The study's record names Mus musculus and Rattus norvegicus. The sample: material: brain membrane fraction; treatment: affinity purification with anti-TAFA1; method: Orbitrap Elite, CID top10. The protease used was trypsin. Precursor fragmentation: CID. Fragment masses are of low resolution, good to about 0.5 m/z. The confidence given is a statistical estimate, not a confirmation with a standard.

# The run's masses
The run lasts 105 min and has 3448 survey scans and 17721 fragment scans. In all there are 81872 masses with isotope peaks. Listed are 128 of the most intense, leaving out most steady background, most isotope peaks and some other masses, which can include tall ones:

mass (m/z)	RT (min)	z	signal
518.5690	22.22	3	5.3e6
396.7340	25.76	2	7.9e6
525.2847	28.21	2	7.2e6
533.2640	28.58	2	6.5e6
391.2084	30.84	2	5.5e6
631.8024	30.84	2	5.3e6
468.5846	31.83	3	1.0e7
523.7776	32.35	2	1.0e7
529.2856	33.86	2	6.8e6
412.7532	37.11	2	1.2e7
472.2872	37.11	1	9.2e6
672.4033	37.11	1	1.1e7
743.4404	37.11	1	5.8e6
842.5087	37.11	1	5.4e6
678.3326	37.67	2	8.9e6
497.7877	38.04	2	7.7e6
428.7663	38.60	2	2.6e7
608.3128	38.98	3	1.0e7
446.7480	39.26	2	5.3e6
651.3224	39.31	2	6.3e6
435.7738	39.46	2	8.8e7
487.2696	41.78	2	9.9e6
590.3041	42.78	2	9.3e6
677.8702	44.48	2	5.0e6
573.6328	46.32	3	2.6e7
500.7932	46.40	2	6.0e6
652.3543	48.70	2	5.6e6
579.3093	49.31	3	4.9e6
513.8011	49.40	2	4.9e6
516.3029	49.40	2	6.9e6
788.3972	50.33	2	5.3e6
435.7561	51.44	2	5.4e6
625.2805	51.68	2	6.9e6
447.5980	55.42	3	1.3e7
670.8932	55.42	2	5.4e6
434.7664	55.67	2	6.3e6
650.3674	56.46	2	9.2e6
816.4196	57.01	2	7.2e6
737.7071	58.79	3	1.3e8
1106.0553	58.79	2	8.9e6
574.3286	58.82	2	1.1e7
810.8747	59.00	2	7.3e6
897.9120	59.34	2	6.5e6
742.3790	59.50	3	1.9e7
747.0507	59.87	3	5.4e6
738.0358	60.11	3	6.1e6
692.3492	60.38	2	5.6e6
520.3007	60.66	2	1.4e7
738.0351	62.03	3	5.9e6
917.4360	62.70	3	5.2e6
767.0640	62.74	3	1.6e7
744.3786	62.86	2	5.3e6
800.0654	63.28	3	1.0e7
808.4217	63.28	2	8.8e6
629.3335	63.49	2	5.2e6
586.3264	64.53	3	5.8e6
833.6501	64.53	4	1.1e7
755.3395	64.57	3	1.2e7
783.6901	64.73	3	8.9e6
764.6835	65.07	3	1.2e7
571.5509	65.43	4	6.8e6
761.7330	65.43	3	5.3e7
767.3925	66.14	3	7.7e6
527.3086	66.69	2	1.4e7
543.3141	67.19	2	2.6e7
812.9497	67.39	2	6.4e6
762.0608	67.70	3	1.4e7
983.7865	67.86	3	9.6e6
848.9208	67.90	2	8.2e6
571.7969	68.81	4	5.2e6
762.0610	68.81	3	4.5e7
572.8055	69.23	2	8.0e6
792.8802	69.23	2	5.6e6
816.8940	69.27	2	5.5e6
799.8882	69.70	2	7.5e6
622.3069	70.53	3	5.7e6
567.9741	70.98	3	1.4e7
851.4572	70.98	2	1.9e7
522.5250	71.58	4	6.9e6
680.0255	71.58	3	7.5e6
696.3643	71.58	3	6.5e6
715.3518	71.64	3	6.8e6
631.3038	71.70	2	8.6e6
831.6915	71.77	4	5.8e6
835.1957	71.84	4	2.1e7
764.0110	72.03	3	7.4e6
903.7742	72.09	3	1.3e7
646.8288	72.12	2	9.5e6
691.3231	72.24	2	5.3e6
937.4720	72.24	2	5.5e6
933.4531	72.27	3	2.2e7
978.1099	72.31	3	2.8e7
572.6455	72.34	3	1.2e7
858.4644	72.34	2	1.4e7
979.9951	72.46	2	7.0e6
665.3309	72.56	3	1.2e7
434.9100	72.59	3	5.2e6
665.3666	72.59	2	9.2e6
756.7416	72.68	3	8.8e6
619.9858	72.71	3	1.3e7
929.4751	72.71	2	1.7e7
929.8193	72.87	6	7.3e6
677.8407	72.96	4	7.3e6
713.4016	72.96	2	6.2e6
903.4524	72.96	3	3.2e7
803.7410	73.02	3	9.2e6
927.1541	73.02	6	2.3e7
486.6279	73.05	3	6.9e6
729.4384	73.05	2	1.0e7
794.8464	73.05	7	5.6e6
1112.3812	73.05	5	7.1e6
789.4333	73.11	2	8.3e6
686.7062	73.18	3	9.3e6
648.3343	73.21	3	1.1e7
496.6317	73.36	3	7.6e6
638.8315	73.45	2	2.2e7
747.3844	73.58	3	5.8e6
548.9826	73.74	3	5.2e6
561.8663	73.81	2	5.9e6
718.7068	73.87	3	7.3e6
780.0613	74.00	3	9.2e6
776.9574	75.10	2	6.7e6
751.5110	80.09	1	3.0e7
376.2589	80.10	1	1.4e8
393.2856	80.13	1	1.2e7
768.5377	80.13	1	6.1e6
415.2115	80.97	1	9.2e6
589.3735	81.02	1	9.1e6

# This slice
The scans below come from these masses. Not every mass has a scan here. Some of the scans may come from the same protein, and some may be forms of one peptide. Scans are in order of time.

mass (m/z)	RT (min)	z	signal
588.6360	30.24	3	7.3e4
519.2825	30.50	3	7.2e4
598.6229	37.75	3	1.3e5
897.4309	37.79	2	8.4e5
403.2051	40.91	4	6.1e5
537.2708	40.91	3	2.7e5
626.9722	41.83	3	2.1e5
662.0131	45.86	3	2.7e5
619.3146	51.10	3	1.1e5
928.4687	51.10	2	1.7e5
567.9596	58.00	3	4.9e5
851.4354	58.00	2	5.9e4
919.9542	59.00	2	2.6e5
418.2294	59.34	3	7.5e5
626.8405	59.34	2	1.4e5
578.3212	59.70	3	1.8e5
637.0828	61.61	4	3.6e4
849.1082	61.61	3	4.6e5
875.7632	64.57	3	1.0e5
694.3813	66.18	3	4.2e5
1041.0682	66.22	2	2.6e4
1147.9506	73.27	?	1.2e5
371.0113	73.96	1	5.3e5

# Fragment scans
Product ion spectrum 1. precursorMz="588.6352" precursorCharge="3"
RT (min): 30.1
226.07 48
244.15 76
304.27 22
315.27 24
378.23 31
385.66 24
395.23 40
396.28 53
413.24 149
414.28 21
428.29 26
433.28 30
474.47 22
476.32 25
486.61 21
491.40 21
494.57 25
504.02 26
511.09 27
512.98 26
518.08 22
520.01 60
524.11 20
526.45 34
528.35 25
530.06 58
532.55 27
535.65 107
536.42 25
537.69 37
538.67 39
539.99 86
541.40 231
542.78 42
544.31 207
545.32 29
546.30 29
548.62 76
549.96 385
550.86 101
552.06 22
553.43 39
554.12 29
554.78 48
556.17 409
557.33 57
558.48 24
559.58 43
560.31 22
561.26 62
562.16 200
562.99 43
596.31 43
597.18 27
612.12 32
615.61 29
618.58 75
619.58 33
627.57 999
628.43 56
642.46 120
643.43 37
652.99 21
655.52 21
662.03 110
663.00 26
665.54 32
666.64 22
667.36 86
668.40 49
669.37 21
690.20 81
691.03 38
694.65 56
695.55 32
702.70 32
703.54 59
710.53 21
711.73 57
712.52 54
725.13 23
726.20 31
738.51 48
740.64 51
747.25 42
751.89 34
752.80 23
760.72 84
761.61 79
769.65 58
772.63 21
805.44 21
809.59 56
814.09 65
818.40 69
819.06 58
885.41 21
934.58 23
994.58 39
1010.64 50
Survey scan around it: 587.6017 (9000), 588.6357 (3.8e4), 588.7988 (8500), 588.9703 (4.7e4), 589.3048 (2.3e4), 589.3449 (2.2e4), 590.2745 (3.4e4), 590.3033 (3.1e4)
Marked peaks:
y2	244.15
y3	315.27
y4	428.29
y5	541.40
y6	642.46
y12++	627.57
b10++	562.16
y13-H3PO4++	662.03
b4-H3PO4	413.24
b15+++ or y15-H2O+++	539.99
b15-H3PO4++ or b14++	760.72
p-H3PO4+++	556.17
b4-H3PO4 13C	414.28
y6 13C	643.43
Sequences that fit:
1. KNTS(ph)PPSSDKTIIAPK 80%
2. KNTSPPS(ph)SDKTIIAPK 10%
3. KNTSPPSS(ph)DKTIIAPK 5%
Same sequence; the site is what is uncertain.
Protein: Voltage-gated inwardly rectifying potassium channel KCNH7 (Kcnh7, Q9ER47)

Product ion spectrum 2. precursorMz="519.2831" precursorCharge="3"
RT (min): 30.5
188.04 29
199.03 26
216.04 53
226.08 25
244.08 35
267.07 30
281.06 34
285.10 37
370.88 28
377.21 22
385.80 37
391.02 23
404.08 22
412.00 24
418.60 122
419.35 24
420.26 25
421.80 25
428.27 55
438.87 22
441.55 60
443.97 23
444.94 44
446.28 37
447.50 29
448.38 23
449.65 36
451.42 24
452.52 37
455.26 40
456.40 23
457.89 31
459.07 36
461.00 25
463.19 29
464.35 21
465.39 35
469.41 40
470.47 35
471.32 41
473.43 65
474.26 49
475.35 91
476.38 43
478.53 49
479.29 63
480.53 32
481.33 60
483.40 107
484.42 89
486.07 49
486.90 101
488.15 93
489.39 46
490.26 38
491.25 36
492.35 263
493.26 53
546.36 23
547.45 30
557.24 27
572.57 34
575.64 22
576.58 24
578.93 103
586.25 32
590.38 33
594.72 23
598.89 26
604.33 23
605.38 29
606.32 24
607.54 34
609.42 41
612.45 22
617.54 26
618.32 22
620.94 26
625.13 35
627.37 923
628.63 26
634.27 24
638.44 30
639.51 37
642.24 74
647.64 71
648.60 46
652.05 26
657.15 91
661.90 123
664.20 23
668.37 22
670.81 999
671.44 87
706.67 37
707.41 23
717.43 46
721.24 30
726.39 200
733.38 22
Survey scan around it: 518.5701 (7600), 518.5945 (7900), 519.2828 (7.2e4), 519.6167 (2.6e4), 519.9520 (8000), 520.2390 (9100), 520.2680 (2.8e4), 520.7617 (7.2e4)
Marked peaks:
y2	244.08
y4	428.27
y9++	486.90
y11++	578.93
y12++	627.37
y12+++	418.60
y13++	670.81
b2	216.04
b13++	657.15
y13-H2O++	661.90
Sequences that fit:
1. NTSPPSSDKTIIAPK 99%
Protein: Voltage-gated inwardly rectifying potassium channel KCNH7 (Kcnh7, Q9ER47)

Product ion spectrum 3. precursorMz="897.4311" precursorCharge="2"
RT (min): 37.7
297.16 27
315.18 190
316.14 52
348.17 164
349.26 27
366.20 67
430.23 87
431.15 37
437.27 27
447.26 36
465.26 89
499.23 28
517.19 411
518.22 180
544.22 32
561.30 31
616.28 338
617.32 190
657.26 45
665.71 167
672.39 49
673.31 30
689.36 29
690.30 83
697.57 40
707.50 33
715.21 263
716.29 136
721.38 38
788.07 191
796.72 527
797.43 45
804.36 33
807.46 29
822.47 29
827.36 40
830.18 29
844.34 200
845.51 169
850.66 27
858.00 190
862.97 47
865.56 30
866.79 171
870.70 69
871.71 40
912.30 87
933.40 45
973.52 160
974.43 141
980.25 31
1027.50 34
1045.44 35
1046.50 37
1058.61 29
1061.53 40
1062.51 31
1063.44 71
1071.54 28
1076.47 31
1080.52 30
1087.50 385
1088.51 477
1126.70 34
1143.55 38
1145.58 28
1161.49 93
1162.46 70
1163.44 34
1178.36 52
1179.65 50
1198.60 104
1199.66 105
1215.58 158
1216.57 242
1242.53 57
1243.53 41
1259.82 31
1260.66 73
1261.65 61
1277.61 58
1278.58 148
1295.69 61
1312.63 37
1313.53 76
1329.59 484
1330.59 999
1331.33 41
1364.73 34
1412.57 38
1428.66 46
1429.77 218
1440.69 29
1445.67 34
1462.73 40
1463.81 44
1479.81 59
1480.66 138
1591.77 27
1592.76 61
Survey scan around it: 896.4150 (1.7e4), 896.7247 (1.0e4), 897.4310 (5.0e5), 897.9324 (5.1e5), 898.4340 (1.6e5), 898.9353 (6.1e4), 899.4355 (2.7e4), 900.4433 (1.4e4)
Marked peaks:
y3	315.18
y4	430.23
y5	517.19
y6	616.28
y8	844.34
y9	973.52
y10	1087.50
y10++	544.22
y11	1215.58
y12	1329.59
y12++	665.71
y13	1428.66
y14	1591.77
y14++	796.72
b3	366.20
b4	465.26
b11	1277.61
b12	1364.73
y3-H2O	297.16
y5-H2O	499.23
y8-NH3	827.36
y11-NH3	1198.60
y12-NH3	1312.63
b3-H2O	348.17
b4-H2O	447.26
b5-H2O	561.30
b6-H2O	689.36
b6-NH3	690.30
b7-NH3	804.36
b8-NH3	933.40
b10-NH3	1161.49
a4	437.27
y7 or y13++	715.21
y5 13C	518.22
b10-NH3 13C	1162.46
Sequences that fit:
1. TTYVNQNEEVVSDPAK 99%
Protein: Voltage-gated inwardly rectifying potassium channel KCNH7 (Kcnh7, Q9ER47)

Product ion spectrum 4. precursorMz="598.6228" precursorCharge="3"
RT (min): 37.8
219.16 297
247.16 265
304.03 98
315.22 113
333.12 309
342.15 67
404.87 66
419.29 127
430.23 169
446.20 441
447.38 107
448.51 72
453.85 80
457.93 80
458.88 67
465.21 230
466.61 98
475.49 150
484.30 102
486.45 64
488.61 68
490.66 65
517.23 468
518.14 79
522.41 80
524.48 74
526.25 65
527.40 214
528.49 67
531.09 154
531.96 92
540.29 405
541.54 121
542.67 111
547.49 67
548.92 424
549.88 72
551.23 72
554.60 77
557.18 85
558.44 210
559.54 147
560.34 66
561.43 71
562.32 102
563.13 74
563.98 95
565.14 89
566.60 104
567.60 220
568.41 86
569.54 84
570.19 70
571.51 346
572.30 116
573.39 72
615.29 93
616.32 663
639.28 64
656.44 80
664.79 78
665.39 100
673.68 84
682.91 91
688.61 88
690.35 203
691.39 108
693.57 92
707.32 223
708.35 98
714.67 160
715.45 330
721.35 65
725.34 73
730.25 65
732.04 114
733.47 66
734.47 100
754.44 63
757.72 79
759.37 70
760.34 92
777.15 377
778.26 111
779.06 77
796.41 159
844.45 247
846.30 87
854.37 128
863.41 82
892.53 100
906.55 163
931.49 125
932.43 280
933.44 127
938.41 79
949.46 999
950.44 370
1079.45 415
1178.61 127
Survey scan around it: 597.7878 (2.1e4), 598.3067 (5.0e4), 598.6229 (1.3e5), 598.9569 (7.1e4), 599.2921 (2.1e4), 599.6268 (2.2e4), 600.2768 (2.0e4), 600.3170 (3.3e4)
The same neutral mass as scan 3, at another charge and at about the same time. Shared peaks include that scan's b4, y3, y4, y5, y6, y8, y12++ and y14++.
Marked peaks:
y3	315.22
y4	430.23
y5	517.23
y6	616.32
y7	715.45
y8	844.45
y12++	665.39
y14++	796.41
b4	465.21
b6	707.32
b9	1079.45
b9++	540.29
b10	1178.61
b11++	639.28
b12++	682.91
b8-H2O	932.43
a5	551.23
y5 13C	518.14
b6 13C	708.35
b8-H2O 13C	933.44
Sequences that fit:
1. TTYVNQNEEVVSDPAK 99%
Protein: Voltage-gated inwardly rectifying potassium channel KCNH7 (Kcnh7, Q9ER47)

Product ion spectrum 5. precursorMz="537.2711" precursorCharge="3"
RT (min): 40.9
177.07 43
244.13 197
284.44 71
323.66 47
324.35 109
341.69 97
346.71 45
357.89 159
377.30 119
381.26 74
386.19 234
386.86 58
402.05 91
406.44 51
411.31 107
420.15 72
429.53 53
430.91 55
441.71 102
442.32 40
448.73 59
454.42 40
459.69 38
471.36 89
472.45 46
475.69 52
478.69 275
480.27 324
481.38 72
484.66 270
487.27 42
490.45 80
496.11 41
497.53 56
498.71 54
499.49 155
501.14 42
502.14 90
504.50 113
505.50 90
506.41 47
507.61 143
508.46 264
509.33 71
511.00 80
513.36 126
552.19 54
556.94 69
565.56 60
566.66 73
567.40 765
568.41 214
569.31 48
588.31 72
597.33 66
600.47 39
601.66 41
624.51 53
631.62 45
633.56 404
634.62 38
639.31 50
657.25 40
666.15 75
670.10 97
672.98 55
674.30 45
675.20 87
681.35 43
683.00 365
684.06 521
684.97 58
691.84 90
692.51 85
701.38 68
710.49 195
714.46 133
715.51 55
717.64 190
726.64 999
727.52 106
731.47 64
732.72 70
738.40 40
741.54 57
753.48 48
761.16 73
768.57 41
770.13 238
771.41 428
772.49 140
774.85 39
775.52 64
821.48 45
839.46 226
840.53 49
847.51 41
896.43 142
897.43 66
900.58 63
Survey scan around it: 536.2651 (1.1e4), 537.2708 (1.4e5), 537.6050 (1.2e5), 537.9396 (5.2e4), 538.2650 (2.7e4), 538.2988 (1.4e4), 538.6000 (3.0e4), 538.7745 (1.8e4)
Marked peaks:
y2	244.13
y3	381.26
y4	480.27
y5	567.40
y6	714.46
y6++	357.89
y7	771.41
y7++	386.19
y8	900.58
y9++	507.61
y11++	633.56
y12++	683.00
y13++	726.64
y13+++	484.66
y14++	770.13
b6	597.33
b7	710.49
b8	839.46
b9	896.43
b9++	448.73
b13++	684.06
b8-H2O++	411.31
b10-H2O++	513.36
y7-H2O++ or y10+++	377.30
y4 13C	481.38
y5 13C	568.41
y6 13C	715.51
y7 13C	772.49
b8 13C	840.53
b9 13C	897.43
Sequences that fit:
1. ASSVHDIEGFSVHPK 99%
Protein: Voltage-gated inwardly rectifying potassium channel KCNH7 (Kcnh7, Q9ER47)

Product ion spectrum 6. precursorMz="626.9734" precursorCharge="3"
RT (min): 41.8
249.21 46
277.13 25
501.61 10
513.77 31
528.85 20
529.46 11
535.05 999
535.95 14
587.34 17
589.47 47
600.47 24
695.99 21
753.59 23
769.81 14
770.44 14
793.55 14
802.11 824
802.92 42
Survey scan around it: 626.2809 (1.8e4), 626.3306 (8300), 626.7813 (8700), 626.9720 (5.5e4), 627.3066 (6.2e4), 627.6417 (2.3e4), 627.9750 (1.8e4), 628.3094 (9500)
Marked peaks:
y12++	695.99
y13++	753.59
y14++	802.11
y14+++	535.05
y15+++	589.47
b2	277.13
a2	249.21
Sequences that fit:
1. LYPDM(ox)LQSSSQLTHSR 90%
Protein: Voltage-gated inwardly rectifying potassium channel KCNH7 (Kcnh7, Q9ER47)

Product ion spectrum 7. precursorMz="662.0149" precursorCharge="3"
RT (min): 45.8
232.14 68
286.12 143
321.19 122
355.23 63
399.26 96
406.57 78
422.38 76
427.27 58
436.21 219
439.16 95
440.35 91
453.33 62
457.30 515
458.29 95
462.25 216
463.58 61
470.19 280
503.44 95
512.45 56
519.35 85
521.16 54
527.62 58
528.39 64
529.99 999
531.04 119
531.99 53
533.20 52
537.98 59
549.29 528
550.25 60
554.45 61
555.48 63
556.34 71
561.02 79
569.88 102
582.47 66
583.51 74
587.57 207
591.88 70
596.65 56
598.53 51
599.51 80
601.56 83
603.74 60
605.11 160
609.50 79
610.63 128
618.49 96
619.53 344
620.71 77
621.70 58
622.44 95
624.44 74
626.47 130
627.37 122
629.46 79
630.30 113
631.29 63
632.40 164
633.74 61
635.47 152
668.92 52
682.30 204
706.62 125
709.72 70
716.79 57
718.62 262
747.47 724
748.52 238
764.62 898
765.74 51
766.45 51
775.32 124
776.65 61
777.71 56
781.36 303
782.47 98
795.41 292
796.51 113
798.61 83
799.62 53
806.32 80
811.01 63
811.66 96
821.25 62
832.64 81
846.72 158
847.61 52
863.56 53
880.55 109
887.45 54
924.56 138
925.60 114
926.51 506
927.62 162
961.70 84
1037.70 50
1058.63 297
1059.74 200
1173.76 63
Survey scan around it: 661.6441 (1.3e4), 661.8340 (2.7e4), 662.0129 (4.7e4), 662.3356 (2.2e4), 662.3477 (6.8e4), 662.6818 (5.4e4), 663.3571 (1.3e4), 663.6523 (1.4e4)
Marked peaks:
y3	321.19
y4	436.21
y5	549.29
y7	747.47
y10	1058.63
y10++	529.99
y11	1173.76
y11++	587.57
y14++	764.62
b4	457.30
b5	554.45
b6	682.30
b8	926.51
b9++	512.45
b10++	569.88
b11++	619.53
b12++	668.92
b13++	718.62
b15++	832.64
b9-H2O++	503.44
b4 13C	458.29
y5 13C	550.25
y7 13C	748.52
b8 13C	927.62
y10 13C	1059.74
Sequences that fit:
1. KQSLPQEDPDVVVIDSSK 99%
Protein: Voltage-gated inwardly rectifying potassium channel KCNH7 (Kcnh7, Q9ER47)

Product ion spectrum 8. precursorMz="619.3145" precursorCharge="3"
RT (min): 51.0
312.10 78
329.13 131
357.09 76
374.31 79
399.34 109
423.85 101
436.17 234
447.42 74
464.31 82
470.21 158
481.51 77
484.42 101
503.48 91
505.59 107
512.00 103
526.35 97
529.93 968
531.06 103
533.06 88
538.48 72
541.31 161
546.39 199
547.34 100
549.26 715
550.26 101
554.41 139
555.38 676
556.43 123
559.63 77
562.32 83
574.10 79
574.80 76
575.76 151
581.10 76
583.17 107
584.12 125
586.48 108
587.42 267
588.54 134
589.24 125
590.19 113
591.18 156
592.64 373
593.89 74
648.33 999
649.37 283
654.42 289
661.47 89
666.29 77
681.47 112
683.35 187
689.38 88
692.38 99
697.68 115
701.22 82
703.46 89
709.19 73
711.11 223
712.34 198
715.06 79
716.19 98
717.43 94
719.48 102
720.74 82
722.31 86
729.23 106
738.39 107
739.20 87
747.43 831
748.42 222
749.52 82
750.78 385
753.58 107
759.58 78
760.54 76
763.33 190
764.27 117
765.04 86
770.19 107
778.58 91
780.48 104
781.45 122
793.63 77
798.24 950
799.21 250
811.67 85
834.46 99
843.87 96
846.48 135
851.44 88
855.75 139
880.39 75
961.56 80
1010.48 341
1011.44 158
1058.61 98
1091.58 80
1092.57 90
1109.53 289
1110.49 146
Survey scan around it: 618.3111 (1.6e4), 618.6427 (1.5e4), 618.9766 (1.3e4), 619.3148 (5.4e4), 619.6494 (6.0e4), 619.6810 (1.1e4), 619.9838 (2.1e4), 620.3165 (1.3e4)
Relative to scan 7, this peptide measures about 128.10 Da lighter. Recurring here: scan 7's y4, y5, y7, y10, y10++ and y11++. Moved by the same mass, divided by the ion's charge: that scan's b4 to 329.13 (b3 here), b8 to 798.24 (b7 here), b11++ to 555.38 (b10++ here), b13++ to 654.42 (b12++ here).
Marked peaks:
y4	436.17
y5	549.26
y6	648.33
y7	747.43
y7++	374.31
y8	846.48
y8++	423.85
y9	961.56
y9++	481.51
y10	1058.61
y10++	529.93
y11++	587.42
b3	329.13
b6	683.35
b7	798.24
b9	1010.48
b10	1109.53
b10++	555.38
b12++	654.42
b13++	711.11
b3-NH3	312.10
b6-NH3	666.29
b14-H2O++	759.58
y5 13C	550.26
y6 13C	649.37
y7 13C	748.42
b7 13C	799.21
b9 13C	1011.44
b10 13C	1110.49
Sequences that fit:
1. QSLPQEDPDVVVIDSSK 99%
Protein: Voltage-gated inwardly rectifying potassium channel KCNH7 (Kcnh7, Q9ER47)

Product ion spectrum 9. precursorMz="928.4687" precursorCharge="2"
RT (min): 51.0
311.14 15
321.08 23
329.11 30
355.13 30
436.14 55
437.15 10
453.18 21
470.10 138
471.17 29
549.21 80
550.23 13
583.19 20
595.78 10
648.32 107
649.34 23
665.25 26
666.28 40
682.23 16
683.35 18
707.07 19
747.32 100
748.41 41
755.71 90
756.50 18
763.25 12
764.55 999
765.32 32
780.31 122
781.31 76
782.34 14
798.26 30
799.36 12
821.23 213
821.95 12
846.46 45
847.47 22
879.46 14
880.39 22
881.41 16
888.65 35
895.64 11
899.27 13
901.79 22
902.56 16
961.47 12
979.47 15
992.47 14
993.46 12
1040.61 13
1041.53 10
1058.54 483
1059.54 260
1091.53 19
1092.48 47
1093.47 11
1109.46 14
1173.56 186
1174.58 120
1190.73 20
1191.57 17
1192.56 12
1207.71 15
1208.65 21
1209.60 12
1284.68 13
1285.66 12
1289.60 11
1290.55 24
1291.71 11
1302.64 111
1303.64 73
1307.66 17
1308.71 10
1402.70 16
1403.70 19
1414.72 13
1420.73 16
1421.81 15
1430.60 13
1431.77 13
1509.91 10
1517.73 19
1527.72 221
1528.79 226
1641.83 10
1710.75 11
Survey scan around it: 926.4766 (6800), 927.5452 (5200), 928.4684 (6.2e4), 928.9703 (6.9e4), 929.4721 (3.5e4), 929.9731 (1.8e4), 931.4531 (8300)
The same neutral mass as scan 8, in a different charge state and at about the same time. The peaks in common include scan 8's b3, b7, y4, y5, y6, y7, y8 and y10.
Marked peaks:
y3	321.08
y4	436.14
y5	549.21
y6	648.32
y7	747.32
y8	846.46
y10	1058.54
y11	1173.56
y12	1302.64
y14	1527.72
y14++	764.55
y15++	821.23
b3	329.11
b7	798.26
b11	1208.65
b6-H2O	665.25
b6-NH3	666.28
b7-H2O	780.31
b10-NH3	1092.48
b12-NH3	1290.55
y4 13C	437.15
y5 13C	550.23
y6 13C	649.34
y7 13C	748.41
b7 13C	799.36
y8 13C	847.47
y10 13C	1059.54
b10-NH3 13C	1093.47
y11 13C	1174.58
b11 13C	1209.60
b12-NH3 13C	1291.71
y12 13C	1303.64
y14 13C	1528.79
Sequences that fit:
1. QSLPQEDPDVVVIDSSK 99%
Protein: Voltage-gated inwardly rectifying potassium channel KCNH7 (Kcnh7, Q9ER47)

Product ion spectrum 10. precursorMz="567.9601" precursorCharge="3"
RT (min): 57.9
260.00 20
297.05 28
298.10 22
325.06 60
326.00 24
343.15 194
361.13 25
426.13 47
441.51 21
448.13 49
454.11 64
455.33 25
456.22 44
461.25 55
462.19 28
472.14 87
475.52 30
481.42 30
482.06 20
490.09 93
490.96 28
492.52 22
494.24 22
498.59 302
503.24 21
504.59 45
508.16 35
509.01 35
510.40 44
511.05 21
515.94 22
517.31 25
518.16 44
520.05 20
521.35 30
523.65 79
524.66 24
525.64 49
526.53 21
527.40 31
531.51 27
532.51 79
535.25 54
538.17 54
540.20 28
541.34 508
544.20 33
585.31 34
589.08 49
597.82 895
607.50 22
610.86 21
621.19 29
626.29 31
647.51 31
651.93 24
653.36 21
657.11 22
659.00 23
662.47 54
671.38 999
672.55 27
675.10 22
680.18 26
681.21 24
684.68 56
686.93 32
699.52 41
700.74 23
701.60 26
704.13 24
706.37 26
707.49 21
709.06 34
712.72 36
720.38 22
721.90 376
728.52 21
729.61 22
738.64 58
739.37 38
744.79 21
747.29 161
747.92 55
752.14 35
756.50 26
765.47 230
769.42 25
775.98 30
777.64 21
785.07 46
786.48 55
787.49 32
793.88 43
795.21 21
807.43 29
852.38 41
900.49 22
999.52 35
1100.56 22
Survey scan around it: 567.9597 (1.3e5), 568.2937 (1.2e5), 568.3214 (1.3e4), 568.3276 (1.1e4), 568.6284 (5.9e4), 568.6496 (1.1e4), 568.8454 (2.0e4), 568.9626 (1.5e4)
Marked peaks:
y3	343.15
y4	456.22
y6	706.37
y7	807.43
y9++	541.34
y10++	597.82
y11++	671.38
y12++	721.90
y13++	765.47
b3	260.00
b4	361.13
b5	508.16
b6	621.19
b9++	498.59
b5-H2O or b9-H2O++	490.09
Sequences that fit:
1. N(deam)GSTFIC(cam)NTHIIPVK 99%
Protein: Voltage-gated inwardly rectifying potassium channel KCNH7 (Kcnh7, Q9ER47)

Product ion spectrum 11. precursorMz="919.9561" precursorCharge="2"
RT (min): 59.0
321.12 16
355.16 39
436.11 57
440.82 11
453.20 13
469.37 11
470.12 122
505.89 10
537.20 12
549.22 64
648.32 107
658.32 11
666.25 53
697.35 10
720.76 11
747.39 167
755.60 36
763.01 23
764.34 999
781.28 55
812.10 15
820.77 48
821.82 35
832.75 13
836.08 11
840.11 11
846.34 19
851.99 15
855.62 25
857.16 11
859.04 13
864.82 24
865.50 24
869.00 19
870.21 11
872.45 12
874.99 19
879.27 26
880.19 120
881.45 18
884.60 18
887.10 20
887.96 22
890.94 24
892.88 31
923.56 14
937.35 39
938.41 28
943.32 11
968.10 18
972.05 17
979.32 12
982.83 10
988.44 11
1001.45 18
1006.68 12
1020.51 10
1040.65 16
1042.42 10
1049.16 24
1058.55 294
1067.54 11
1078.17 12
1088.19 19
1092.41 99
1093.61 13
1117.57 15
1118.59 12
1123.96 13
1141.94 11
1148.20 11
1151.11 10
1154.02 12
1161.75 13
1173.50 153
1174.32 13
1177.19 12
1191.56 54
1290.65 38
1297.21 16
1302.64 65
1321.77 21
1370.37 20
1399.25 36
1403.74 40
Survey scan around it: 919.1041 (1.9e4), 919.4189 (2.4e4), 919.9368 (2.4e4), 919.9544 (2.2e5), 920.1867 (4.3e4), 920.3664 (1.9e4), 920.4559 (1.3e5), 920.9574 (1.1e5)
Relative to scan 8, the neutral mass is about 17.02 Da lighter. The peaks in common include scan 8's y4, y5, y6, y7 and y10. Moved by the same mass: scan 8's b6 to 666.25, b7 to 781.28, b10 to 1092.41.
Marked peaks:
y4	436.11
y5	549.22
y6	648.32
y7	747.39
y10	1058.55
y12	1302.64
b6	666.25
b7	781.28
b10	1092.41
b11	1191.56
b12	1290.65
b13	1403.74
y14++ or b7-NH3	764.34
y11 or b11-H2O	1173.50
Sequences that fit:
1. (pyro)-QSLPQEDPDVVVIDSSK 99%
Protein: Voltage-gated inwardly rectifying potassium channel KCNH7 (Kcnh7, Q9ER47)

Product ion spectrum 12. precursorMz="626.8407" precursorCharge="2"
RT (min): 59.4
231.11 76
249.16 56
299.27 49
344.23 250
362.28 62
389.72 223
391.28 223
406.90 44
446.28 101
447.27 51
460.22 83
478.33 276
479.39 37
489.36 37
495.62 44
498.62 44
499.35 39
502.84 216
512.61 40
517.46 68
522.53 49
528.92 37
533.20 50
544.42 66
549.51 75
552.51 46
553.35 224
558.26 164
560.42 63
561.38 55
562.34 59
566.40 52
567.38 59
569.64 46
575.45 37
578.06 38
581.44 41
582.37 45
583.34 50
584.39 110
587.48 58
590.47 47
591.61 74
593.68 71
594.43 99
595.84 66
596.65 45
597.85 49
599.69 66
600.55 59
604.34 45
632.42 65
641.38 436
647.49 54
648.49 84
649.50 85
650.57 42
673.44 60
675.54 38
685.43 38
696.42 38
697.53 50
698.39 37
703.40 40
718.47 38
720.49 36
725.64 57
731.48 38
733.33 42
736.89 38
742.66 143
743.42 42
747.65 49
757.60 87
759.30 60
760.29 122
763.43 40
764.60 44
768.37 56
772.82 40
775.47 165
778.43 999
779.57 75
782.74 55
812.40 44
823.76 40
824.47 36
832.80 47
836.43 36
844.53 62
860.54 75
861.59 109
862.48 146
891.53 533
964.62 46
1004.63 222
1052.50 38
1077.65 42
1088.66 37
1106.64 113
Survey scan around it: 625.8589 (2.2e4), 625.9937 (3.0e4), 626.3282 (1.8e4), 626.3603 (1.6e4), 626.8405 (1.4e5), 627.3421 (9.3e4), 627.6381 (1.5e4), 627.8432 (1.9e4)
Marked peaks:
y3	391.28
y4	478.33
y5	641.38
y6	778.43
y6++	389.72
y7	891.53
y7++	446.28
y8	1004.63
y8++	502.84
y9++	553.35
b2	249.16
b3	362.28
b6	775.47
b7	862.48
b9	1106.64
y4-H2O	460.22
b2-H2O	231.11
b3-H2O	344.23
b5-H2O	594.43
b7-H2O	844.53
a5	584.39
y4 13C	479.39
y6 13C	779.57
Sequences that fit:
1. FTILHYSPFK 99%
Protein: Voltage-gated inwardly rectifying potassium channel KCNH7 (Kcnh7, Q9ER47)

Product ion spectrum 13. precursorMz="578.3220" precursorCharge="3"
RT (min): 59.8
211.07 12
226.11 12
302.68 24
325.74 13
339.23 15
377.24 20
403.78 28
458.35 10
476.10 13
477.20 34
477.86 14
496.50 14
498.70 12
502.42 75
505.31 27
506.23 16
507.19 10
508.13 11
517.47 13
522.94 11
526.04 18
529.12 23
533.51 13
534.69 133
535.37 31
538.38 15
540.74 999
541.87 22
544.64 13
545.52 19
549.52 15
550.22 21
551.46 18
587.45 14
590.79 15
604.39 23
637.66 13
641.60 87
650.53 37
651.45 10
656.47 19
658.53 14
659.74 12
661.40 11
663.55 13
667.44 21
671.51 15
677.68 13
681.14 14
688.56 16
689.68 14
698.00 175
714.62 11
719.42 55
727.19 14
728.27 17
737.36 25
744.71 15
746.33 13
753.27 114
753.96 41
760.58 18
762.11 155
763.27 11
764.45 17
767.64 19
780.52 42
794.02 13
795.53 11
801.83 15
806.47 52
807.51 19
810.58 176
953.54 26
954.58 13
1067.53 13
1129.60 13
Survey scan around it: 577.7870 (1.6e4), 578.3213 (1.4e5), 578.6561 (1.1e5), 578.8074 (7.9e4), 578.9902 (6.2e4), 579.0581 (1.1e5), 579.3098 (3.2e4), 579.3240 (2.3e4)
Marked peaks:
y4	505.31
y5	604.39
y5++	302.68
y6	719.42
y7	806.47
y7++	403.78
y8	953.54
y8++	477.20
y11++	641.60
y12++	698.00
y13++	762.11
y14++	810.58
y14+++	540.74
b7	780.52
b5-H2O	535.37
y9++ or y14-H2O+++	534.69
y13-H2O++ or y13-NH3++	753.27
y7 13C	807.51
y8 13C	954.58
Sequences that fit:
1. IPQLTLNFSDVKTEK 99%
Protein: Voltage-gated inwardly rectifying potassium channel KCNH7 (Kcnh7, Q9ER47)

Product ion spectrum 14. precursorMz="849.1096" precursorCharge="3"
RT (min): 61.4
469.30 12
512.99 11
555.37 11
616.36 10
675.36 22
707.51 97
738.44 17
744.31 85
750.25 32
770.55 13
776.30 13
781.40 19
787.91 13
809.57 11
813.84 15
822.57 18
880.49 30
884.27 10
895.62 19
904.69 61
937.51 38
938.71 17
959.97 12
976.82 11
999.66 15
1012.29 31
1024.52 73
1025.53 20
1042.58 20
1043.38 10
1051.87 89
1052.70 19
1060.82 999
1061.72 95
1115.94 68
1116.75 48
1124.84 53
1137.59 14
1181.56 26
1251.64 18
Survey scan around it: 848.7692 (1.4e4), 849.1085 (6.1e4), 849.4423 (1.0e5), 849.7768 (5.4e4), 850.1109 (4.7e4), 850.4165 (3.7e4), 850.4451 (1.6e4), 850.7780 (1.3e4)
Marked peaks:
y9	937.51
y10	1024.52
y12	1251.64
y17++	904.69
y19++	1012.29
y20++	1060.82
y20+++	707.51
y21++	1124.84
y21+++	750.25
y22++	1181.56
y21-H2O+++	744.31
y20-H2O++ or y20-NH3++	1051.87
y9 13C	938.71
y10 13C	1025.53
Sequences that fit:
1. ALIQPSQC(cam)SPLVNISGPLDHSSPK 99%
Protein: Voltage-gated inwardly rectifying potassium channel KCNH7 (Kcnh7, Q9ER47)

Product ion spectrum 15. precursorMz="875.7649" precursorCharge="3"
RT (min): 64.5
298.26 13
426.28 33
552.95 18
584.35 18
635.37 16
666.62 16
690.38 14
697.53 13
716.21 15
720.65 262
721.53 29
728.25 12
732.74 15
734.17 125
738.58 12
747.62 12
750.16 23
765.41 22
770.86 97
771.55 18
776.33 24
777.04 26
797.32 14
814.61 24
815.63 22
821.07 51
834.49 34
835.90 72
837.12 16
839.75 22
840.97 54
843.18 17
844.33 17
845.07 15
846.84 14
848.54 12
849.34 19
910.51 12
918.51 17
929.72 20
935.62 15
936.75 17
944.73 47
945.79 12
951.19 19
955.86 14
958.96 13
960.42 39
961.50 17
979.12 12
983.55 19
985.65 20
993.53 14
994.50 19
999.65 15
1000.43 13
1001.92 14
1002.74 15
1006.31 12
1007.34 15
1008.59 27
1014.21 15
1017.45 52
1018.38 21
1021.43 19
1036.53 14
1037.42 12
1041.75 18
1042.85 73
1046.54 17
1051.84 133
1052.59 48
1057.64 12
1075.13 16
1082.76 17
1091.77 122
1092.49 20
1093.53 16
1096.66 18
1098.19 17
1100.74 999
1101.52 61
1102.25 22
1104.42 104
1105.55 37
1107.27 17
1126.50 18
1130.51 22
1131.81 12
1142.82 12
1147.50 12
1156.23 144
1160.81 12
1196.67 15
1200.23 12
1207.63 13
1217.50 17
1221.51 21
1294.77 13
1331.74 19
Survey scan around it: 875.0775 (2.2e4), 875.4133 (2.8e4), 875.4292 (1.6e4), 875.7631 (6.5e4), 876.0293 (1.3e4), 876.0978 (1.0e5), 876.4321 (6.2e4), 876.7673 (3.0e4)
Compared with scan 14, the neutral mass is about 79.97 Da heavier. Moved by the same mass, divided by the ion's charge: that scan's y9 to 1017.45, y10 to 1104.42, y17++ to 944.73, y20++ to 1100.74, y20+++ to 734.17.
Marked peaks:
y6	750.16
y8	960.42
y9	1017.45
y10	1104.42
y15++	821.07
y17++	944.73
y18++	1008.59
y20++	1100.74
y20+++	734.17
y21+++	777.04
y22+++	814.61
b4	426.28
y7-H3PO4	765.41
y20-H2O++	1091.77
y21-H2O+++	770.86
b7-H2O	720.65
b18-H2O++	929.72
y19++ or y20-H3PO4++	1051.84
b7-H2O 13C	721.53
y8 13C	961.50
y9 13C	1018.38
y10 13C	1105.55
Sequences that fit:
1. ALIQPSQC(cam)SPLVNISGPLDHSS(ph)PK 80%
2. ALIQPSQC(cam)SPLVNISGPLDHS(ph)SPK 20%
Same sequence; the site is what is uncertain.
Protein: Voltage-gated inwardly rectifying potassium channel KCNH7 (Kcnh7, Q9ER47)

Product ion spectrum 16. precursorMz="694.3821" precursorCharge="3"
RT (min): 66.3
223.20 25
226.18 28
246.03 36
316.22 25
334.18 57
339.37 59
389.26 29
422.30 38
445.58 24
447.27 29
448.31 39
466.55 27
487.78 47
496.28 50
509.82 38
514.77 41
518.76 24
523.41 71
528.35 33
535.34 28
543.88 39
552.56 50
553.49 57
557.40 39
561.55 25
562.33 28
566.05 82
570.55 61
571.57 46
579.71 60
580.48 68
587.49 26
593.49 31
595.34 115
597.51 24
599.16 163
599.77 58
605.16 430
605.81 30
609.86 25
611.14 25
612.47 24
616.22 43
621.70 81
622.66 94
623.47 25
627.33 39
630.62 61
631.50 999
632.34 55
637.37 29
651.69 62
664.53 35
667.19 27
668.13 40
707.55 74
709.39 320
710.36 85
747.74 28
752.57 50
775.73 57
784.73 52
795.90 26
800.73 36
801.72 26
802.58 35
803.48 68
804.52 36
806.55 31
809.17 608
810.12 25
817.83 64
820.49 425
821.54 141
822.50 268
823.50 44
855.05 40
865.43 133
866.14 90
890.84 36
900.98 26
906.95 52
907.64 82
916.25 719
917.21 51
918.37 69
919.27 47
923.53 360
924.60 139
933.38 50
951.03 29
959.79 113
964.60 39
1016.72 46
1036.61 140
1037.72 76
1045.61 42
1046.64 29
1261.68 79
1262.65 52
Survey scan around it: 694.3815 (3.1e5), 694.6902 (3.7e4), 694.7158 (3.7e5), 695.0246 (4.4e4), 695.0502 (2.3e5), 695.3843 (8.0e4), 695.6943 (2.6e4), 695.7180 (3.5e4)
Marked peaks:
y4	448.31
y5	595.34
y6	709.39
y7	822.50
y8	923.53
y9	1036.61
y11	1261.68
y11++	631.50
y14++	809.17
y15++	865.43
y16++	916.25
y17++	959.79
b7	820.49
b9	1045.61
y11-H2O++	622.66
b3-H2O	334.18
b4-H2O	447.27
b5-NH3	562.33
b7-NH3	803.48
b11-H2O++ or b11-NH3++	621.70
y6 13C	710.36
b7 13C	821.54
y7 13C	823.50
y8 13C	924.60
y9 13C	1037.72
b9 13C	1046.64
y11 13C	1262.65
Sequences that fit:
1. YSTINKIPQLTLNFSDVK 99%
Protein: Voltage-gated inwardly rectifying potassium channel KCNH7 (Kcnh7, Q9ER47)

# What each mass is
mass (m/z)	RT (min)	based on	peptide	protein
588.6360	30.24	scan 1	KNTS(ph)PPSSDKTIIAPK (site uncertain)	Kcnh7
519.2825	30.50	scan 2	NTSPPSSDKTIIAPK	Kcnh7
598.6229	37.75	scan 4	TTYVNQNEEVVSDPAK	Kcnh7
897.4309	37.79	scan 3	TTYVNQNEEVVSDPAK	Kcnh7
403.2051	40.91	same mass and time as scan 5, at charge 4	ASSVHDIEGFSVHPK	Kcnh7
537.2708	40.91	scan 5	ASSVHDIEGFSVHPK	Kcnh7
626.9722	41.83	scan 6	LYPDM(ox)LQSSSQLTHSR	Kcnh7
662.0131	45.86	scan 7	KQSLPQEDPDVVVIDSSK	Kcnh7
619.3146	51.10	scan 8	QSLPQEDPDVVVIDSSK	Kcnh7
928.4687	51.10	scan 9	QSLPQEDPDVVVIDSSK	Kcnh7
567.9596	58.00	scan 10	N(deam)GSTFIC(cam)NTHIIPVK	Kcnh7
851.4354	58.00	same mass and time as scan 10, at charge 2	N(deam)GSTFIC(cam)NTHIIPVK	Kcnh7
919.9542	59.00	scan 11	(pyro)-QSLPQEDPDVVVIDSSK	Kcnh7
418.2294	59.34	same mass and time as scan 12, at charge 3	FTILHYSPFK	Kcnh7
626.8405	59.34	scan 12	FTILHYSPFK	Kcnh7
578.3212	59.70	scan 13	IPQLTLNFSDVKTEK	Kcnh7
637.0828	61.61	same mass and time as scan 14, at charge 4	ALIQPSQC(cam)SPLVNISGPLDHSSPK	Kcnh7
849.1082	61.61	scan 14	ALIQPSQC(cam)SPLVNISGPLDHSSPK	Kcnh7
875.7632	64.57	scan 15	ALIQPSQC(cam)SPLVNISGPLDHSS(ph)PK (site uncertain)	Kcnh7
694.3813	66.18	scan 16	YSTINKIPQLTLNFSDVK	Kcnh7
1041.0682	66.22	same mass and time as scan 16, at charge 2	YSTINKIPQLTLNFSDVK	Kcnh7
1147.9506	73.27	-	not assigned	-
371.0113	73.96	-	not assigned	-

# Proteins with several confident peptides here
- Scans 1, 2, 3, 4, 5, 6, 7, 8, 9, 10, 11, 12, 13, 14, 15 and 16: 12 peptides of Voltage-gated inwardly rectifying potassium channel KCNH7 (Kcnh7, Q9ER47). These scans cover residues 102-116, 172-189, 218-241, 247-262, 273-287, 326-362, 398-407 and 472-487 of its 1195 residues.